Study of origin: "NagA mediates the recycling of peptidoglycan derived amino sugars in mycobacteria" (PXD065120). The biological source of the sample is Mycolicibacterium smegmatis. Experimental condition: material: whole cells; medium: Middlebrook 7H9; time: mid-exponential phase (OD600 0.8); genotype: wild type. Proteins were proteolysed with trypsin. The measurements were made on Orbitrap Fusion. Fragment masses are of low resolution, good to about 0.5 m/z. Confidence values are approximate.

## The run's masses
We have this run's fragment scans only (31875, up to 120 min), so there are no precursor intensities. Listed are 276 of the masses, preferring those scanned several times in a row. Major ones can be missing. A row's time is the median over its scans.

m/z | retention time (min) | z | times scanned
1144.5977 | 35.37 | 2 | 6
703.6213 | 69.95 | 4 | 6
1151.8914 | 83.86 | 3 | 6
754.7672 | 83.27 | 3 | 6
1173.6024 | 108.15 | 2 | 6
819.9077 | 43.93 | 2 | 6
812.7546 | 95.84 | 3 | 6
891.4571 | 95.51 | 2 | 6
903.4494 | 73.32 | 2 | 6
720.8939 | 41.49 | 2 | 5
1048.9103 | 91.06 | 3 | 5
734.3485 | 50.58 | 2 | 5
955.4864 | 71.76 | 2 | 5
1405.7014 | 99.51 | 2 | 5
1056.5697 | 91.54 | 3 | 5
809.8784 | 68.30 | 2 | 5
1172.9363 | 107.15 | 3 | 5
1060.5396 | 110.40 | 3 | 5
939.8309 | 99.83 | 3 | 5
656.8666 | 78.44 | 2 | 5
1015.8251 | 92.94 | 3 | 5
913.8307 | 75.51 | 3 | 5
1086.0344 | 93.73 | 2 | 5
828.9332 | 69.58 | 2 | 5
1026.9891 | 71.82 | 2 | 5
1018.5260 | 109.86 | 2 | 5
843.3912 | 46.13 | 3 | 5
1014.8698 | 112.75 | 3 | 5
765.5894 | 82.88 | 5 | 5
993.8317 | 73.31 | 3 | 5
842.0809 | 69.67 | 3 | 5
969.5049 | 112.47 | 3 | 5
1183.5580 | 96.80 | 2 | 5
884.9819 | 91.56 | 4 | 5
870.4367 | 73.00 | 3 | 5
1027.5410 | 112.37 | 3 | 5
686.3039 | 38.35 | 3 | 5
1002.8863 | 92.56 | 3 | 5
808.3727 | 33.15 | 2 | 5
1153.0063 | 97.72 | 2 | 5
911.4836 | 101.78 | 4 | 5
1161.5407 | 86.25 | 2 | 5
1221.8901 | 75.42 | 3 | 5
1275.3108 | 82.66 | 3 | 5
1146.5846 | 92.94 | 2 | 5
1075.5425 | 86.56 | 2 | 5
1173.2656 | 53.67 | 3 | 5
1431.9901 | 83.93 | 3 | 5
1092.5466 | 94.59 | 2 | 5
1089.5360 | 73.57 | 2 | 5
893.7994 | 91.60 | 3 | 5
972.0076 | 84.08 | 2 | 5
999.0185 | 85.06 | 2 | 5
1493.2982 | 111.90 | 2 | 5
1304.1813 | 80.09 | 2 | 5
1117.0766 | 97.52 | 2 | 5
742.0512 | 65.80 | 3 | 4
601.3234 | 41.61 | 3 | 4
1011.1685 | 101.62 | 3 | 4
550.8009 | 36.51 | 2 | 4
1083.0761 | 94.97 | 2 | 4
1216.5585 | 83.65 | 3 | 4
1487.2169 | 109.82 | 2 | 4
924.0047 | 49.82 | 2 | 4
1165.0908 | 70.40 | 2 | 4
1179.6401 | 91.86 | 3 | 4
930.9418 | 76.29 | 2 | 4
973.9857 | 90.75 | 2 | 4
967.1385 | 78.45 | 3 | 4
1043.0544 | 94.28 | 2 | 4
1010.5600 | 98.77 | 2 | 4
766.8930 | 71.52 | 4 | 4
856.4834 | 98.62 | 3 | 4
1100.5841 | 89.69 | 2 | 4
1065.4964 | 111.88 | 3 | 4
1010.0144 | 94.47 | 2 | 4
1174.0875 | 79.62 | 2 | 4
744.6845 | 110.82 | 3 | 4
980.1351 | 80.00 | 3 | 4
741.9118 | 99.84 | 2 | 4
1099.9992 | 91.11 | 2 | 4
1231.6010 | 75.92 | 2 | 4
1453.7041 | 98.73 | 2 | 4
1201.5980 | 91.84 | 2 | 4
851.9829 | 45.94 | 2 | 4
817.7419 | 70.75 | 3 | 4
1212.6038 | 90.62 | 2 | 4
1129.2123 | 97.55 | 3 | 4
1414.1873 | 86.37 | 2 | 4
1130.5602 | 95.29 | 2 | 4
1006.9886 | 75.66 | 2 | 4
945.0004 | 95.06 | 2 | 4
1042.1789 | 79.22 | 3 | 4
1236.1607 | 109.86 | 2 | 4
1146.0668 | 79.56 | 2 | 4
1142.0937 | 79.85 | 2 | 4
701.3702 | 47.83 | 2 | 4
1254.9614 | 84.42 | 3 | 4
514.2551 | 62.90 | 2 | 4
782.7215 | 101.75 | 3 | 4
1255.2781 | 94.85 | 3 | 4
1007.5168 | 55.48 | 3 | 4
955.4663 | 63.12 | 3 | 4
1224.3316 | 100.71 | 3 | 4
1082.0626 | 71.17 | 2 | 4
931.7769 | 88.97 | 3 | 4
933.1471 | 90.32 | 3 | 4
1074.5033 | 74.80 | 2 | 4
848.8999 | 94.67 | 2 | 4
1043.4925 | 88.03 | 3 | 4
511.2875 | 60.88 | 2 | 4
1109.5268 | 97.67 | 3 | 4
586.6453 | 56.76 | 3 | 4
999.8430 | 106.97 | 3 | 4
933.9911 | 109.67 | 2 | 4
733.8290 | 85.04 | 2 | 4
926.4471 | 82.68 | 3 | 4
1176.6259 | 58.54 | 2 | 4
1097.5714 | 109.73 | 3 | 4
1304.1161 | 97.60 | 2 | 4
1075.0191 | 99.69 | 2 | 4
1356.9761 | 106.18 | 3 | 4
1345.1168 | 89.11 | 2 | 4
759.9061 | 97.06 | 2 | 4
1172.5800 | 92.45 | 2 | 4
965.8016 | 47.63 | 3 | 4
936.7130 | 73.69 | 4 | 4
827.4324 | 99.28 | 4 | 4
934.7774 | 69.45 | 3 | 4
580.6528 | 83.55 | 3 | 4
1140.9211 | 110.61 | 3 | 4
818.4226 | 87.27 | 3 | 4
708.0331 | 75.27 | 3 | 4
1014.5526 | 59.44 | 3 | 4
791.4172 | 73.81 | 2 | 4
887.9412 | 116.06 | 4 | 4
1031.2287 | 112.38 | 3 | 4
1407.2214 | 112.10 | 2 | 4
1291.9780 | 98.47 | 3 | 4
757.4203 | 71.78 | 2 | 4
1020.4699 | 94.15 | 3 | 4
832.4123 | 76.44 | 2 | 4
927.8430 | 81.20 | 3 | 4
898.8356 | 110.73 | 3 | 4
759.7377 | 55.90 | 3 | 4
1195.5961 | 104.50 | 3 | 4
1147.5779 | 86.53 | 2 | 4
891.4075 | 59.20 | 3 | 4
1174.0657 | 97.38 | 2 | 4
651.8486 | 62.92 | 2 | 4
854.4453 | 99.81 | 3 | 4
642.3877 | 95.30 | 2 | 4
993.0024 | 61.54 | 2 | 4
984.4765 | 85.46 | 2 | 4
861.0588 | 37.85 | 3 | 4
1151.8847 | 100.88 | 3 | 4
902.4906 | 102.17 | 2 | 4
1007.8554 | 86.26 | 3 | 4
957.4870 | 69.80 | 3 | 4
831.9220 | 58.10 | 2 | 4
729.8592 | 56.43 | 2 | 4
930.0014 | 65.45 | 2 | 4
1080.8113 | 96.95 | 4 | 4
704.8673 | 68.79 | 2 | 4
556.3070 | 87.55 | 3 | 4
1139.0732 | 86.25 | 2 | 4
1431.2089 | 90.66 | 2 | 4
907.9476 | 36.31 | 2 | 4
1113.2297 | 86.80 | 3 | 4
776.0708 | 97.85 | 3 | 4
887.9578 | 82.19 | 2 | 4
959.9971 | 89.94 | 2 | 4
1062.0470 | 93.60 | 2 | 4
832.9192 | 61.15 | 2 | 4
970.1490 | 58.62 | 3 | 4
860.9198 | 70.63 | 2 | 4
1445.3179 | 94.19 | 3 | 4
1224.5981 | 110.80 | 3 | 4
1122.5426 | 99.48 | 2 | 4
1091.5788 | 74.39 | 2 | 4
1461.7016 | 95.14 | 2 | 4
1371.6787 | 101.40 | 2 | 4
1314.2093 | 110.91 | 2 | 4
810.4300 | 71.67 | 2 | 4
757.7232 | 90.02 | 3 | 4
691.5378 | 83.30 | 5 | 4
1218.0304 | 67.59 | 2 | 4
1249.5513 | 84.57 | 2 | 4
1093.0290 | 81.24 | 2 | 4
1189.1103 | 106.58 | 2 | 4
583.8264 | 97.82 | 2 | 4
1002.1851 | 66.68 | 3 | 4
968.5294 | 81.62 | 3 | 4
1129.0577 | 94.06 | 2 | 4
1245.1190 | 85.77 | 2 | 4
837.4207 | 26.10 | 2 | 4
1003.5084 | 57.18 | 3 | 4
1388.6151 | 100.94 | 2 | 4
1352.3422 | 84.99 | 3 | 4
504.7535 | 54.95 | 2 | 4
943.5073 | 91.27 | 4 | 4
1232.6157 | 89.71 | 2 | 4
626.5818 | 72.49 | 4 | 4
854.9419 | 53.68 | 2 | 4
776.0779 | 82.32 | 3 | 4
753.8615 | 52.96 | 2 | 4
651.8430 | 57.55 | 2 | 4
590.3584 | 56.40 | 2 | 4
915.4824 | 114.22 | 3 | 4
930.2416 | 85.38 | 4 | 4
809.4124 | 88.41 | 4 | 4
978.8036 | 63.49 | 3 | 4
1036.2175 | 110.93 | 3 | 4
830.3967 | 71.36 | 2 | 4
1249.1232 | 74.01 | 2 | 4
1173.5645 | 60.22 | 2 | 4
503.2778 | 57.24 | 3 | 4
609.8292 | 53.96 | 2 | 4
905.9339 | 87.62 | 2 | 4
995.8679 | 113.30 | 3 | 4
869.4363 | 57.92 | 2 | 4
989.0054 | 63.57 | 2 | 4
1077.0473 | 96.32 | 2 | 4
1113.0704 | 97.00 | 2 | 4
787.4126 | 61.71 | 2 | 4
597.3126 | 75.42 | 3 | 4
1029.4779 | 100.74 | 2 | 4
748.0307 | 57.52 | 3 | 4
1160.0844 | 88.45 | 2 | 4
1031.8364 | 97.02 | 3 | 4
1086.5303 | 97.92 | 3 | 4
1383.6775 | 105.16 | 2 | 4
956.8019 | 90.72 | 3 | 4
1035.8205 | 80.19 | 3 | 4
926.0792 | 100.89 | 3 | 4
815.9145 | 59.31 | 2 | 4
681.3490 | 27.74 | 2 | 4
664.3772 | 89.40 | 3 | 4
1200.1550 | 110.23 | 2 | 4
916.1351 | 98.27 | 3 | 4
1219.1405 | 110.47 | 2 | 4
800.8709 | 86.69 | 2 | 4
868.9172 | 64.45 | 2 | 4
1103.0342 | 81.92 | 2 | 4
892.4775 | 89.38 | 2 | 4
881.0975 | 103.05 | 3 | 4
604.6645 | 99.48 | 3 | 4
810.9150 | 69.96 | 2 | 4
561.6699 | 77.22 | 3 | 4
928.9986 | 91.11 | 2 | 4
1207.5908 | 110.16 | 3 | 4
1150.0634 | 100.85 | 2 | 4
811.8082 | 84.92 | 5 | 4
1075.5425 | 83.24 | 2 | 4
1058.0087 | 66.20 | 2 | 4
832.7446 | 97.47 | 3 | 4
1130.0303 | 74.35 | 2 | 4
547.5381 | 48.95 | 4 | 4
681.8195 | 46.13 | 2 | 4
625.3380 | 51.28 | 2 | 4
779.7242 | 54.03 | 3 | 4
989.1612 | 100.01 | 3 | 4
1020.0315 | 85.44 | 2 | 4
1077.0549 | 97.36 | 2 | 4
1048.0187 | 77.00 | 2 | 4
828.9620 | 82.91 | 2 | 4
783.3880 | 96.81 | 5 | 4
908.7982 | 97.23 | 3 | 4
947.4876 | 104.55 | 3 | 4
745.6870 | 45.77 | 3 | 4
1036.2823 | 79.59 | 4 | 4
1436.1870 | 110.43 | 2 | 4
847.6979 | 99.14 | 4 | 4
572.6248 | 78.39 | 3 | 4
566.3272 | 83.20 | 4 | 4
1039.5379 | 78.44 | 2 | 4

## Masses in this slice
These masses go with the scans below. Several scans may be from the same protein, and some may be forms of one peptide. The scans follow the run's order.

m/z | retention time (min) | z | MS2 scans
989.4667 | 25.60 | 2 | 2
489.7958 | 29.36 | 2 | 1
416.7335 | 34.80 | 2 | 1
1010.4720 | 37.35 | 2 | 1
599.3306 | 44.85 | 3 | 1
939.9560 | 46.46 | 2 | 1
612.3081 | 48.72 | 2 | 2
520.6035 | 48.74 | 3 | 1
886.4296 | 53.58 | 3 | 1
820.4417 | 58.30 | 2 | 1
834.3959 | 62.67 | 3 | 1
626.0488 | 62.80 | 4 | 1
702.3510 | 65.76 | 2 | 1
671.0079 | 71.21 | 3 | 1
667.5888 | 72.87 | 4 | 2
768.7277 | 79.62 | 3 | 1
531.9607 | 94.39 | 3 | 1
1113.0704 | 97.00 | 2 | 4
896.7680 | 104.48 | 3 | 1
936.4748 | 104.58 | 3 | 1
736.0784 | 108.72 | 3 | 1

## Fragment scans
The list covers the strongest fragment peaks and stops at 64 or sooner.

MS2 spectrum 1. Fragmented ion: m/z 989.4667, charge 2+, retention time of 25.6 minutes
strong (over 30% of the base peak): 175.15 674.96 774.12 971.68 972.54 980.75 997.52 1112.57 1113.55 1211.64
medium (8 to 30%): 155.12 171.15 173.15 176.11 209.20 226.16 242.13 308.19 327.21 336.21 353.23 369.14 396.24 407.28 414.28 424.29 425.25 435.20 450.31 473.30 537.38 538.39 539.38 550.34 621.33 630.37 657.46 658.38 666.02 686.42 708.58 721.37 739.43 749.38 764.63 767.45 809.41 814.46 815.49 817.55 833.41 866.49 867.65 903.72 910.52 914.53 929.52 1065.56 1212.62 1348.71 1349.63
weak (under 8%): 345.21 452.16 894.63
Explained peaks: 175.15 y1, 450.31 y3, 621.33 y5, 809.41 y7, 910.52 y8, 997.52 y9, 1112.57 y10, 1211.64 y11, 1348.71 y12, 674.96 y12^2, 774.12 y14^2, 817.55 y15^2, 903.72 y17^2, 173.15 b2, 345.21 b4, 630.37 b7, 767.45 b8, 866.49 b9, 894.63 y17-18^2, 155.12 b2-18, 226.16 b3-18, 327.21 b4-18, 414.28 b5-18, 749.38 b8-18, 739.43 a8, 980.75 parent-18^2, 1113.55 y10 M+1, 1212.62 y11 M+1, 1349.63 y12 M+1
Peptide matches:
1. ATATSPTHVDSTTSGNQFR [99%]

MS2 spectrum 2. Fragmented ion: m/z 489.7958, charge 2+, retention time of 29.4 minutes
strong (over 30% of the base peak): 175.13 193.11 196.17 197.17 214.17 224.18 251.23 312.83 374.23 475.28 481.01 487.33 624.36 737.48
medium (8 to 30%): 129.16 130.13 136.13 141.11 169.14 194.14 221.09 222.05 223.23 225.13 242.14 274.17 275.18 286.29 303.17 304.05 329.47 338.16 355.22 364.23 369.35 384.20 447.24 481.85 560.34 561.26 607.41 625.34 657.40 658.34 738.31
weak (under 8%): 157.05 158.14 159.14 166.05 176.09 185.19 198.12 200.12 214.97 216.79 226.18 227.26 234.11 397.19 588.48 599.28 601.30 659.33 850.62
Explained peaks: 175.13 y1, 303.17 y2, 374.23 y3, 487.33 y4, 624.36 y5, 312.83 y5^2, 737.48 y6, 369.35 y6^2, 850.62 y7, 242.14 b2, 355.22 b3, 157.05 y1-18, 158.14 y1-17, 224.18 b2-18, 338.16 b3-17, 475.28 b4-17, 588.48 b5-17, 658.34 b6-18, 214.17 a2, 481.01 parent-18^2, 625.34 y5 M+1, 738.31 y6 M+1
Peptide matches:
1. QLLHLAQR [99%]

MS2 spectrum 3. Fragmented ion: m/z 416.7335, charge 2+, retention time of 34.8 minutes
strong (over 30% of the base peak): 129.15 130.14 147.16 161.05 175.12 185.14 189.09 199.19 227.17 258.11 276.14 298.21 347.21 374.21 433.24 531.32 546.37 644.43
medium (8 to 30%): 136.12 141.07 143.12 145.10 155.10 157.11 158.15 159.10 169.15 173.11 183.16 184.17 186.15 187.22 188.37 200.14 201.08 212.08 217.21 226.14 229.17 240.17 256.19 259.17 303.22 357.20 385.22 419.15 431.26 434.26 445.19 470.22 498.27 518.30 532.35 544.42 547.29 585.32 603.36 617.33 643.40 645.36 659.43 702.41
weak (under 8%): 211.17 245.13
Explained peaks: 147.16 y1, 276.14 y2, 347.21 y3, 531.32 y5, 644.43 y6, 189.09 b2, 129.15 y1-18, 161.05 a2, 532.35 y5 M+1, 645.36 y6 M+1
Peptide matches:
1. GMLLAAEK [99%]

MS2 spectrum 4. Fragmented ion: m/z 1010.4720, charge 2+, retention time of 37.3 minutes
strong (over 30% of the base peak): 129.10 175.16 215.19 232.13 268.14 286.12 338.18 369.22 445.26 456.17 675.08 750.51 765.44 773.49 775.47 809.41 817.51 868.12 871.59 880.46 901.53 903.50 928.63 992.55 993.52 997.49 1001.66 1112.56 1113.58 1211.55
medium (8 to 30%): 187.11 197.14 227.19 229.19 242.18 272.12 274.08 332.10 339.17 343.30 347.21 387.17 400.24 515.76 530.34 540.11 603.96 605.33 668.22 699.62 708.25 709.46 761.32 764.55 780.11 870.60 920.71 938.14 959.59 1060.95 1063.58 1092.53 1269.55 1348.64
Relative to scan 1, the neutral mass is about 42.01 Da heavier. Recurring here: that scan's y1, y9, y10, y11, y12, y12^2, y15^2 and y17^2. Shifted by that mass: scan 1's b2 to 215.19, b4 to 387.17.
Explained peaks: 175.16 y1, 708.25 y6, 997.49 y9, 1112.56 y10, 1211.55 y11, 1348.64 y12, 675.08 y12^2, 817.51 y15^2, 868.12 y16^2, 903.50 y17^2, 215.19 b2, 286.12 b3, 387.17 b4, 197.14 b2-18, 268.14 b3-18, 369.22 b4-18, 456.17 b5-18, 1092.53 b11-18, 187.11 a2, 809.41 y7 or b8, 1001.66 parent-18^2, 1113.58 y10 M+1
Peptide matches:
1. [Acetyl]-ATATSPTHVDSTTSGNQFR [99%]

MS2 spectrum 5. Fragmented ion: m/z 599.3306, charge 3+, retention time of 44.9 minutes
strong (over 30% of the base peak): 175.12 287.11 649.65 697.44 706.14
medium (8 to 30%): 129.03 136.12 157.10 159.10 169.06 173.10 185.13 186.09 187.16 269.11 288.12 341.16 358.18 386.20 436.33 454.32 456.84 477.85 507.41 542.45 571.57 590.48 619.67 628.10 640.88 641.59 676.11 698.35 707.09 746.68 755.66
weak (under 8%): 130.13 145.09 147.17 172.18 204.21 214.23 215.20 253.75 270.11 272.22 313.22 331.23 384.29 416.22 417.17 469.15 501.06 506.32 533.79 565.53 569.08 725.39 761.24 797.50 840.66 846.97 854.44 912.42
Explained peaks: 175.12 y1, 331.23 y2, 477.85 y7^2, 649.65 y10^2, 706.14 y11^2, 755.66 y12^2, 173.10 b2, 287.11 b3, 386.20 b4, 157.10 y1-18, 746.68 y12-18^2, 269.11 b3-18, 145.09 a2, 358.18 a4, 542.45 y8^2 or b10^2
Peptide matches:
1. DGNVLTLELQRPERR [99%]

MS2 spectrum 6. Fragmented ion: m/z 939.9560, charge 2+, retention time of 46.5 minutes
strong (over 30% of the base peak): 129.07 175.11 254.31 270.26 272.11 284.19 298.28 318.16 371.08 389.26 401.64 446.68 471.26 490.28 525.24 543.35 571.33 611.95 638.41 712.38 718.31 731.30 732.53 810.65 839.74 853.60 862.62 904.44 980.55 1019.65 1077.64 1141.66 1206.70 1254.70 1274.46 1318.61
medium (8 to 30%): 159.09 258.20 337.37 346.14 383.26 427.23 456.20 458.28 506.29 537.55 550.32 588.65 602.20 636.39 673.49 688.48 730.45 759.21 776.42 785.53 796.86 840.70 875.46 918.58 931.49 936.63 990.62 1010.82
Explained peaks: 175.11 y1, 776.42 y6, 904.44 y7, 1318.61 y11, 389.26 b4, 490.28 b5, 759.21 y6-17, 272.11 b3-18, 543.35 b6-18
Peptide matches:
1. TSTVTALSDVQAVM[Oxidation]M[Oxidation]HR [90%]

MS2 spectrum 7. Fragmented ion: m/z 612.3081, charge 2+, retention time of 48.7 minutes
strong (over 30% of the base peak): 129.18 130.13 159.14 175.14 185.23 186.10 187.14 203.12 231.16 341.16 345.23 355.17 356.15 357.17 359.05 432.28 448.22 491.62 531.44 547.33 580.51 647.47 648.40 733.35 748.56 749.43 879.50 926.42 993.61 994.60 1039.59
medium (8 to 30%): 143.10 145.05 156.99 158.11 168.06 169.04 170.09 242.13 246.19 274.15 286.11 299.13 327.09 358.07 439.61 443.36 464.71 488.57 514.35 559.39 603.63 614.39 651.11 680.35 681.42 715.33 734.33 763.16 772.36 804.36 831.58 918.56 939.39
Explained peaks: 175.14 y1, 274.15 y2, 647.47 y5, 748.56 y6, 879.50 y7, 993.61 y8, 231.16 b2, 345.23 b3, 158.11 y1-17, 559.39 b5-18, 203.12 a2, 448.22 a4, 603.63 parent-18^2, 648.40 y5 M+1, 994.60 y8 M+1
Peptide matches:
1. TENMTPYLVR [99%]

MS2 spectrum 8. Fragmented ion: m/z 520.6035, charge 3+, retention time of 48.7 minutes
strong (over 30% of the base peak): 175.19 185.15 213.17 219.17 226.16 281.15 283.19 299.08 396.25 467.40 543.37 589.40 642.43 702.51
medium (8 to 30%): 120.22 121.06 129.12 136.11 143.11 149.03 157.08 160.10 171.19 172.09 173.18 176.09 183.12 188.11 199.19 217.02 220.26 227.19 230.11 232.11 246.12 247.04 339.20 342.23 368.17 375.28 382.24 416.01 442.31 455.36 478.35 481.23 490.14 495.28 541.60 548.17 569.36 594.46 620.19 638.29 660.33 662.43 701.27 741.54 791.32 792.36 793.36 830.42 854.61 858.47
Explained peaks: 175.19 y1, 375.28 y3, 589.40 y5, 136.11 b2^2, 342.23 b3, 455.36 b4, 569.36 b5, 858.47 b7, 129.12 a1, 702.51 y6 or y12^2
Peptide matches:
1. RNALNC[Carbamidomethyl]ELVDSLR [99%]

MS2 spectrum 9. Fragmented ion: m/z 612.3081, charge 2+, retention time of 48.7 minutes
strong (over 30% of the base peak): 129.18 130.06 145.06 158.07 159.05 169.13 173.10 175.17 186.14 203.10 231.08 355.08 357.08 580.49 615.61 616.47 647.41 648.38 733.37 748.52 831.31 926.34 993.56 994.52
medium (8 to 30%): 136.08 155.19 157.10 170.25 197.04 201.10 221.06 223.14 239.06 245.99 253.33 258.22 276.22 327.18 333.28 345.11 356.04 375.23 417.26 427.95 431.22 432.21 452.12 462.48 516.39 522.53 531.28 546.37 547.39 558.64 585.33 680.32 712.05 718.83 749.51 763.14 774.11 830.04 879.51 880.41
Same precursor as scan 7 and at about the same time. Shared peaks include scan 7's b2, b3, y1, y5, y6, y7 and y8.
Explained peaks: 175.17 y1, 647.41 y5, 748.52 y6, 879.51 y7, 993.56 y8, 231.08 b2, 345.11 b3, 157.10 y1-18, 327.18 b3-18, 203.10 a2, 136.08 Imm-Y, 648.38 y5 M+1, 749.51 y6 M+1, 994.52 y8 M+1
Peptide matches:
1. TENMTPYLVR [99%]

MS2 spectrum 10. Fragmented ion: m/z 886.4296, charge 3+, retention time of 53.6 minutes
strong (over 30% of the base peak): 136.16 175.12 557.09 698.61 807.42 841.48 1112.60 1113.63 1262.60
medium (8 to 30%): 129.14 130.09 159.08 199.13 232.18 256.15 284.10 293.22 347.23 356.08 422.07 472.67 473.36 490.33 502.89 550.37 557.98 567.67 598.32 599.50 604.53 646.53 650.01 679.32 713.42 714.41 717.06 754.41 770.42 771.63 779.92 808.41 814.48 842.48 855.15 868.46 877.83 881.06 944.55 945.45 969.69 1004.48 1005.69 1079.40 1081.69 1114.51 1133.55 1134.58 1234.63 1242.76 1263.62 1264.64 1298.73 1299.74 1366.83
Explained peaks: 175.12 y1, 550.37 y4, 679.32 y5, 807.42 y6, 944.55 y7, 1112.60 y9, 557.09 y9^2, 1298.73 y10, 650.01 y10^2, 698.61 y11^2, 256.15 b2, 598.32 b5, 713.42 b6, 770.42 b7, 841.48 b8, 1004.48 b9, 502.89 b9^2, 1133.55 b10, 1262.60 b11, 129.14 a1, 136.16 Imm-Y, 159.08 Imm-W, 808.41 y6 M+1, 842.48 b8 M+1, 945.45 y7 M+1, 1113.63 y9 M+1, 1134.58 b10 M+1, 1263.62 b11 M+1, 1299.74 y10 M+1
Peptide matches:
1. RVLNDDGAYEEPWPAHKELFDR [99%]

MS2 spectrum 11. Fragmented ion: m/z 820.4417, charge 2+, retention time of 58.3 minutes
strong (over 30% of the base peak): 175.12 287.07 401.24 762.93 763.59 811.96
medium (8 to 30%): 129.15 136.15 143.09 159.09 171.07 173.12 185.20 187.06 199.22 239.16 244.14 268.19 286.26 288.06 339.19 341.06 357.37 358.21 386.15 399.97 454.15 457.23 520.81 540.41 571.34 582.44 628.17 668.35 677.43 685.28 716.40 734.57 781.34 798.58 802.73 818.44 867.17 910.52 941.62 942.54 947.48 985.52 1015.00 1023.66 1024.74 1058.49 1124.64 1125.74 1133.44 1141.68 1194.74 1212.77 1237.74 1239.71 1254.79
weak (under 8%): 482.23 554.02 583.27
Against scan 5, the neutral mass is about 156.10 Da lighter. The peaks in common include that scan's b2, b3, b4 and y1. Shifted by that mass, divided by the ion's charge: that scan's y10^2 to 571.34 (y9^2 here), y11^2 to 628.17 (y10^2 here), y12^2 to 677.43 (y11^2 here).
Explained peaks: 175.12 y1, 401.24 y3, 685.28 y5, 798.58 y6, 520.81 y8^2, 1141.68 y9, 571.34 y9^2, 1254.79 y10, 628.17 y10^2, 677.43 y11^2, 734.57 y12^2, 762.93 y13^2, 173.12 b2, 287.07 b3, 386.15 b4, 1239.71 b11, 668.35 y5-17, 910.52 y7-17, 1124.64 y9-17, 1237.74 y10-17, 482.23 b5-17, 358.21 a4, 1125.74 y9-17 M+1
Peptide matches:
1. DGNVLTLELQRPER [99%]

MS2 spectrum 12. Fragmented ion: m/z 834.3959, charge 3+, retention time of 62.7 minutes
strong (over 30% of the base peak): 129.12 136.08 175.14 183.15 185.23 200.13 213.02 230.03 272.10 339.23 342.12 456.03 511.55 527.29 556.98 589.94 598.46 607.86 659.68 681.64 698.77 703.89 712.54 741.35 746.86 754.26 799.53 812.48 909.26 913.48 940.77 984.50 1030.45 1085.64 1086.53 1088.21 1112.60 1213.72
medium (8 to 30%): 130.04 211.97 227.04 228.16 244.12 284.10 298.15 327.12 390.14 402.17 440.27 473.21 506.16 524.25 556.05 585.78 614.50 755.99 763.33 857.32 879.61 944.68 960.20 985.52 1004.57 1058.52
Compared with scan 10, this peptide measures about 156.10 Da lighter. Shared peaks include scan 10's y1, y9 and y11^2.
Explained peaks: 175.14 y1, 1112.60 y9, 698.77 y11^2, 763.33 y12^2, 909.26 y14^2, 1030.45 y17^2, 1088.21 y18^2, 213.02 b2, 327.12 b3, 960.20 b9-17, 185.23 a2, 556.98 y9^2 or b5, 944.68 y15^2 or y7, 136.08 Imm-Y
Peptide matches:
1. VLNDDGAYEEPWPAHKELFDR [99%]

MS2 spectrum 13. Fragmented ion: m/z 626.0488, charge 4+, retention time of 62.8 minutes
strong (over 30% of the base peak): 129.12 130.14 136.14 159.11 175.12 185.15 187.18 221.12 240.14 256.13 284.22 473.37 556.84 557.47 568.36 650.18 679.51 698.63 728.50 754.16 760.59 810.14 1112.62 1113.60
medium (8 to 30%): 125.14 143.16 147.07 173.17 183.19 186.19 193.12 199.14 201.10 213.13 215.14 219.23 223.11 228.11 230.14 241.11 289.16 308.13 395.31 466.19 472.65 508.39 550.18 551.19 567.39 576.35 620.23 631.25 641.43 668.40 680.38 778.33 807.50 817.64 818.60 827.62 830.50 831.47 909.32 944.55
The same neutral mass as scan 12, in a different charge state and at about the same time. Shared peaks include that scan's b2, y1, y9, y11^2 and y14^2.
Explained peaks: 175.12 y1, 219.23 y3^2, 550.18 y4, 679.51 y5, 807.50 y6, 508.39 y8^2, 1112.62 y9, 556.84 y9^2, 650.18 y10^2, 698.63 y11^2, 466.19 y11^3, 827.62 y13^2, 909.32 y14^2, 213.13 b2, 557.47 b5, 818.60 y13-18^2, 668.40 b7-17, 185.15 a2, 944.55 y7 or y15^2, 136.14 Imm-Y, 159.11 Imm-W, 1113.60 y9 M+1
Peptide matches:
1. VLNDDGAYEEPWPAHKELFDR [99%]

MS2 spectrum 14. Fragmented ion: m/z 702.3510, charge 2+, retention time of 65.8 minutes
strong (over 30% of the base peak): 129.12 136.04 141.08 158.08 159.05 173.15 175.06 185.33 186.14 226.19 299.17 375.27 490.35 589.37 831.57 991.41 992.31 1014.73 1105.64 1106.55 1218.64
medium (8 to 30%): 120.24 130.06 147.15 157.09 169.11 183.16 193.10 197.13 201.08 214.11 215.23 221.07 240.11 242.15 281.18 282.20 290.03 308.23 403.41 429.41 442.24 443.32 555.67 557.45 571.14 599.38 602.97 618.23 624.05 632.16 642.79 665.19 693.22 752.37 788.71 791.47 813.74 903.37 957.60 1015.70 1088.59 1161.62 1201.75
Against scan 8, the neutral mass is about 156.10 Da lighter. Shared peaks include that scan's y1, y3 and y5. Shifted by that mass: that scan's b3 to 186.14 (b2 here), b4 to 299.17 (b3 here).
Explained peaks: 175.06 y1, 375.27 y3, 490.35 y4, 589.37 y5, 831.57 y7, 991.41 y8, 1105.64 y9, 1218.64 y10, 186.14 b2, 299.17 b3, 157.09 y1-18, 169.11 b2-17, 281.18 b3-18, 282.20 b3-17, 158.08 a2, 693.22 parent-18^2, 992.31 y8 M+1, 1106.55 y9 M+1
Peptide matches:
1. NALNC[Carbamidomethyl]ELVDSLR [99%]

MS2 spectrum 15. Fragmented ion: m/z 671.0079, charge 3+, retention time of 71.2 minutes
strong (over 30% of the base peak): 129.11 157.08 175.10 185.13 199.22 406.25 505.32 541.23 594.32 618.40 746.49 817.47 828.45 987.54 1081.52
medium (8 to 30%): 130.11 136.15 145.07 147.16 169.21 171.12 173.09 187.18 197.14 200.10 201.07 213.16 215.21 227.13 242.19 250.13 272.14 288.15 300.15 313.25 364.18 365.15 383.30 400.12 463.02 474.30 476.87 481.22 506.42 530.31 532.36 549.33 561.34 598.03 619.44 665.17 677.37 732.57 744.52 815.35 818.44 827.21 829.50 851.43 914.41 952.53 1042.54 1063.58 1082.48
Explained peaks: 175.10 y1, 406.25 y4, 505.32 y5, 618.40 y6, 746.49 y7, 817.47 y8, 530.31 y10^2, 215.21 b2, 481.22 b4, 594.32 b5, 952.53 b8, 476.87 b8^2, 1081.52 b9, 541.23 b9^2, 598.03 b10^2, 157.08 y1-18, 197.14 b2-18, 677.37 b6-18, 532.36 b9-18^2, 187.18 a2, 665.17 parent-18^3, 506.42 y5 M+1, 619.44 y6 M+1, 818.44 y8 M+1, 1082.48 b9 M+1
Peptide matches:
1. VDHELTQEEIAQLVGSSR [99%]

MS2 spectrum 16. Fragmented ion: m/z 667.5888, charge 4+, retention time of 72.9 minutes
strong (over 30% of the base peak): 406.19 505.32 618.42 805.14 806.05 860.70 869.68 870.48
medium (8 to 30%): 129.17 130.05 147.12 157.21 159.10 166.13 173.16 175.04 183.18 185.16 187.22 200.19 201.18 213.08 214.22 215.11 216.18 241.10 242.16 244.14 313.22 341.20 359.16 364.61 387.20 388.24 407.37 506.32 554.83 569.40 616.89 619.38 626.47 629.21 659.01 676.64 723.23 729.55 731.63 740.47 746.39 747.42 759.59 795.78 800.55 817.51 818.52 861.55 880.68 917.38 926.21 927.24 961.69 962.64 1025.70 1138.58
Compared with scan 15, the neutral mass is about 656.32 Da heavier. Recurring here: that scan's y1, y4, y5, y6, y7 and y8. Moved by the same mass, divided by the ion's charge: scan 15's b8^2 to 805.14 (b14^2 here), b9^2 to 869.68 (b15^2 here), b10^2 to 926.21 (b16^2 here).
Explained peaks: 175.04 y1, 406.19 y4, 505.32 y5, 618.42 y6, 746.39 y7, 817.51 y8, 659.01 y12^2, 187.22 b2, 569.40 b10^2, 676.64 b12^2, 740.47 b13^2, 805.14 b14^2, 869.68 b15^2, 926.21 b16^2, 961.69 b17^2, 1025.70 b18^2, 244.14 y2-18, 860.70 b15-18^2, 159.10 a2, 388.24 b4 or y4-18, 407.37 y4 M+1, 506.32 y5 M+1, 619.38 y6 M+1, 747.42 y7 M+1
Peptide matches:
1. EGNSLRVDHELTQEEIAQLVGSSR [99%]

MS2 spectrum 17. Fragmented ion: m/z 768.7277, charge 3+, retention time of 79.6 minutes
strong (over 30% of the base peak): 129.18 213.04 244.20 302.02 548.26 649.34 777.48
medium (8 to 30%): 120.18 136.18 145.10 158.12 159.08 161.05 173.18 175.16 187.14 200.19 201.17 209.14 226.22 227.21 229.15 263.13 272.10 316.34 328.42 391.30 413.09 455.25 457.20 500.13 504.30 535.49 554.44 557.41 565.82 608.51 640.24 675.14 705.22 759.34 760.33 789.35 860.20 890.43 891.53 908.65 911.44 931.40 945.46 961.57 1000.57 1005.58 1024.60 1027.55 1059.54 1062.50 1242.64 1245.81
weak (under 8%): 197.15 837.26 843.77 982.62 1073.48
Explained peaks: 175.16 y1, 145.10 y2^2, 548.26 y5, 649.34 y6, 777.48 y7, 890.43 y8, 961.57 y9, 1062.50 y10, 945.46 y18^2, 302.02 b3, 1242.64 b12, 158.12 y1-17, 759.34 y7-18, 760.33 y7-17, 1024.60 b10-18, 161.05 a2, 557.41 b6 or b11^2
Peptide matches:
1. GMLLAAEKLDAETALQTGMANR [99%]

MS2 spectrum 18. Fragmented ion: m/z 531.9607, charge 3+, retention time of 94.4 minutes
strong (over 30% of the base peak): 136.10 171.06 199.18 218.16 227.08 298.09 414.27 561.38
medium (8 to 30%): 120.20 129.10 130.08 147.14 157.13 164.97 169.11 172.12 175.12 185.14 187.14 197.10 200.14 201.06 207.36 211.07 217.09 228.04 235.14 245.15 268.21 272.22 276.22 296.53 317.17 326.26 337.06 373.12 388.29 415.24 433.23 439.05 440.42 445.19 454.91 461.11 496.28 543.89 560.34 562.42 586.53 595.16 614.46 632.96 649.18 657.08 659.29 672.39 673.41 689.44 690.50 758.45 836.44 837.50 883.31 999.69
Explained peaks: 147.14 y1, 218.16 y2, 317.17 y3, 414.27 y4, 561.38 y5, 689.44 y6, 836.44 y7, 649.18 y11^2, 199.18 b2, 758.45 b7, 129.10 y1-18, 672.39 y6-17, 171.06 a2, 496.28 a5, 298.09 b3 or b6^2, 120.20 Imm-F, 136.10 Imm-Y, 415.24 y4 M+1, 562.42 y5 M+1, 673.41 y6-17 M+1, 837.50 y7 M+1
Peptide matches:
1. VVVPEAYFQFPVAK [99%]

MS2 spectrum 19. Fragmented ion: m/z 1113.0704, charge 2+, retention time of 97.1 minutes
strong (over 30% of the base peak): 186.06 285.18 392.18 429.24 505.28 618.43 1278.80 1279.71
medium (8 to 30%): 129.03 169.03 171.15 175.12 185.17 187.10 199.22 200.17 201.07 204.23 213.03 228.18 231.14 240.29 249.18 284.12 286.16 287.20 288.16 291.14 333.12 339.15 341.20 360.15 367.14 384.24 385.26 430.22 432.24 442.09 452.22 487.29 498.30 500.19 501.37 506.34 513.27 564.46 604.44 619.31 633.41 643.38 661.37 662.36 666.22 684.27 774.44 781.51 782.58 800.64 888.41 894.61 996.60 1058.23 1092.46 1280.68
Explained peaks: 204.23 y2, 291.14 y3, 392.18 y4, 505.28 y5, 618.43 y6, 781.51 y7, 894.61 y8, 1278.80 y12, 186.06 b2, 285.18 b3, 384.24 b4, 129.03 y1-18, 487.29 y5-18, 169.03 b2-17, 367.14 b4-17, 513.27 b5-18, 506.34 y5 M+1, 619.31 y6 M+1, 1279.71 y12 M+1
Peptide matches:
1. GQVVFTEGEPGETLYIITSGK [99%]

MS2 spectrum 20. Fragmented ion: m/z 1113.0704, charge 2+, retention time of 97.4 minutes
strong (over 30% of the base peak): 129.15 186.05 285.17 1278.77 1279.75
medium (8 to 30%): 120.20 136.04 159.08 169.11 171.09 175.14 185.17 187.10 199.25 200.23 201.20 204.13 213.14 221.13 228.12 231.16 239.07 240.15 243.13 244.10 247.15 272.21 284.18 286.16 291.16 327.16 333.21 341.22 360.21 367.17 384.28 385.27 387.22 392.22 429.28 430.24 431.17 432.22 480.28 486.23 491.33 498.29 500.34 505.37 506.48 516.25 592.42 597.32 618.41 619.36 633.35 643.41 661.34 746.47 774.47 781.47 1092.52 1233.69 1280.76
Same precursor as scan 19 and at about the same time. Shared peaks include scan 19's b4, y2, y3, y4, y5, y6, y7 and y12.
Explained peaks: 204.13 y2, 291.16 y3, 392.22 y4, 505.37 y5, 618.41 y6, 781.47 y7, 1278.77 y12, 186.05 b2, 285.17 b3, 384.28 b4, 129.15 y1-18, 169.11 b2-17, 367.17 b4-17, 120.20 Imm-F, 136.04 Imm-Y, 619.36 y6 M+1, 1279.75 y12 M+1
Peptide matches:
1. GQVVFTEGEPGETLYIITSGK [99%]

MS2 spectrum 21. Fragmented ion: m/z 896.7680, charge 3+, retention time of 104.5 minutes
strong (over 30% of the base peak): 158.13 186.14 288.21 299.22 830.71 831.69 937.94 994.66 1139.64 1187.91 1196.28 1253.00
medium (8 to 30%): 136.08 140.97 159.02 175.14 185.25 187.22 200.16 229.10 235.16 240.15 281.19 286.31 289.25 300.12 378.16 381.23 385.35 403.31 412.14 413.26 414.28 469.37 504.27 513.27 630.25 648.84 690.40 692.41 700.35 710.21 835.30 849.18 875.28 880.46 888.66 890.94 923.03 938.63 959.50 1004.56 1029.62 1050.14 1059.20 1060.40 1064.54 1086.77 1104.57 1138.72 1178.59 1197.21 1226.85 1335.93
Compared with scan 14, this peptide measures about 1284.59 Da heavier. Shared peaks include that scan's b2, b3 and y1.
Explained peaks: 175.14 y1, 288.21 y2, 403.31 y3, 690.40 y6, 381.23 y7^2, 1004.56 y9, 830.71 y15^2, 937.94 y17^2, 1138.72 y20^2, 835.30 y22^3, 186.14 b2, 299.22 b3, 413.26 b4, 1029.62 b9, 281.19 b3-18, 158.13 a2, 385.35 y3-18 or a4, 890.94 parent-18^3
Peptide matches:
1. NALNC[Carbamidomethyl]ELVDSLREAVENAASEDIR [99%]

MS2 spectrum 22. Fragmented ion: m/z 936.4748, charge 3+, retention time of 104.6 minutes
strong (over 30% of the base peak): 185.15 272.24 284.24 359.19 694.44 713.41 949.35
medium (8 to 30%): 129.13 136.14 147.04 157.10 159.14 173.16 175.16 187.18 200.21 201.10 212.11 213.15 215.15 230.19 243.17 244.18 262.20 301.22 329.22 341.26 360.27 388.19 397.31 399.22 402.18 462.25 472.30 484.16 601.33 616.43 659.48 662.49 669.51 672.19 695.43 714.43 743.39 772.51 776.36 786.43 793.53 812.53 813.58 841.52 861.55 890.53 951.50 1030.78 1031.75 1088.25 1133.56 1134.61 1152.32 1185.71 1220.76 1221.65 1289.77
Explained peaks: 147.04 y1, 262.20 y2, 359.19 y3, 472.30 y4, 601.33 y5, 301.22 y5^2, 743.39 y7, 890.53 y8, 1133.56 y11, 185.15 b2, 284.24 b3, 397.31 b4, 129.13 y1-18, 244.18 y2-18, 157.10 a2, 360.27 y3 M+1
Peptide matches:
1. AIVLTGQGSVFSAGADLSGDAFAAELPDK [90%]

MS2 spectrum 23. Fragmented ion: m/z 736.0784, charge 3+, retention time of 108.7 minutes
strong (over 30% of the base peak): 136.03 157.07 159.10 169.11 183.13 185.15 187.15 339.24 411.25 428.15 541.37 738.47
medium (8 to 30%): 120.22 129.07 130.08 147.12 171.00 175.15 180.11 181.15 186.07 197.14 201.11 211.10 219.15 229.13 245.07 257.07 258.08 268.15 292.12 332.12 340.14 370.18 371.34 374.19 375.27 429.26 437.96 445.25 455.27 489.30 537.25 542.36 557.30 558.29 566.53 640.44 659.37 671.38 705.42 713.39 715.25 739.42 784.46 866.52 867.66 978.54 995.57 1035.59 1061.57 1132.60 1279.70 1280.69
Explained peaks: 147.12 y1, 489.30 y4, 1061.57 y9, 1132.60 y10, 1279.70 y11, 640.44 y11^2, 185.15 b2, 370.18 b5, 129.07 y1-18, 130.08 y1-17, 229.13 y2-17, 157.07 a2, 455.27 b10-18^2 or a6, 120.22 Imm-F, 159.10 Imm-W, 1280.69 y11 M+1
Peptide matches:
1. LAGGALLM[Oxidation]AIFATFARPGWVK [90%]

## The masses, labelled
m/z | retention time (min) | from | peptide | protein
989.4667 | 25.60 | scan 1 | ATATSPTHVDSTTSGNQFR | Integral membrane protein (I7FYD3)
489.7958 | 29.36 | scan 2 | QLLHLAQR | CRP-like cAMP-activated global transcriptional regulator (A0QPW2)
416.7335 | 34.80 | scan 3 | GMLLAAEK | Enoyl-CoA hydratase (A0R3Y5)
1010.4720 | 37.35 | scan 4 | [Acetyl]-ATATSPTHVDSTTSGNQFR | Integral membrane protein (I7FYD3)
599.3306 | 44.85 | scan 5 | DGNVLTLELQRPERR | Enoyl-CoA hydratase (A0R3Y5)
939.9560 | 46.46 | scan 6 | TSTVTALSDVQAVM[Oxidation]M[Oxidation]HR | CRP-like cAMP-activated global transcriptional regulator (A0QPW2)
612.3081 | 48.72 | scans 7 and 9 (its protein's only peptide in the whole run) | TENMTPYLVR | Cell wall-associated hydrolases (Invasion-associated proteins) (I7GBF9) (rests on one peptide)
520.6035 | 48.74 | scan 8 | RNALNC[Carbamidomethyl]ELVDSLR | Enoyl-CoA hydratase (A0R3Y5)
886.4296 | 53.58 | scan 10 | RVLNDDGAYEEPWPAHKELFDR | Enoyl-CoA hydratase (A0R3Y5)
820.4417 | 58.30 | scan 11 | DGNVLTLELQRPER | Enoyl-CoA hydratase (A0R3Y5)
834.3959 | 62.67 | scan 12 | VLNDDGAYEEPWPAHKELFDR | Enoyl-CoA hydratase (A0R3Y5)
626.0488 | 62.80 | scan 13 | VLNDDGAYEEPWPAHKELFDR | Enoyl-CoA hydratase (A0R3Y5)
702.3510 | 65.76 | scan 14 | NALNC[Carbamidomethyl]ELVDSLR | Enoyl-CoA hydratase (A0R3Y5)
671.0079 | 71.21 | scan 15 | VDHELTQEEIAQLVGSSR | CRP-like cAMP-activated global transcriptional regulator (A0QPW2)
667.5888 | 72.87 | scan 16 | EGNSLRVDHELTQEEIAQLVGSSR | CRP-like cAMP-activated global transcriptional regulator (A0QPW2)
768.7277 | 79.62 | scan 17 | GMLLAAEKLDAETALQTGMANR | Enoyl-CoA hydratase (A0R3Y5)
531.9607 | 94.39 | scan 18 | VVVPEAYFQFPVAK | Enoyl-CoA hydratase (A0R3Y5)
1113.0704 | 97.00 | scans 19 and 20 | GQVVFTEGEPGETLYIITSGK | CRP-like cAMP-activated global transcriptional regulator (A0QPW2)
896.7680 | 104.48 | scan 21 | NALNC[Carbamidomethyl]ELVDSLREAVENAASEDIR | Enoyl-CoA hydratase (A0R3Y5)
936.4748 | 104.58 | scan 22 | AIVLTGQGSVFSAGADLSGDAFAAELPDK | Enoyl-CoA hydratase (A0R3Y5)
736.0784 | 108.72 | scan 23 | LAGGALLM[Oxidation]AIFATFARPGWVK | Integral membrane protein (I7FYD3)

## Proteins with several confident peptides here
- Scans 1, 4 and 23: 2 peptides of Integral membrane protein (MSMEI_1494, I7FYD3). These scans cover residues 2-20 and 58-78 of its 359 residues.
- Scans 2, 6, 15, 16, 19 and 20: 5 peptides of CRP-like cAMP-activated global transcriptional regulator (MSMEG_0539, A0QPW2). These scans cover residues 34-54, 90-106, 153-160 and 165-188 of its 224 residues.
- Scans 3, 5, 8, 10, 11, 12, 13, 14, 17, 18, 21 and 22: 11 peptides of Enoyl-CoA hydratase (MSMEG_5639, A0R3Y5). These scans cover residues 7-74, 112-125, 149-170 and 197-218 of its 243 residues.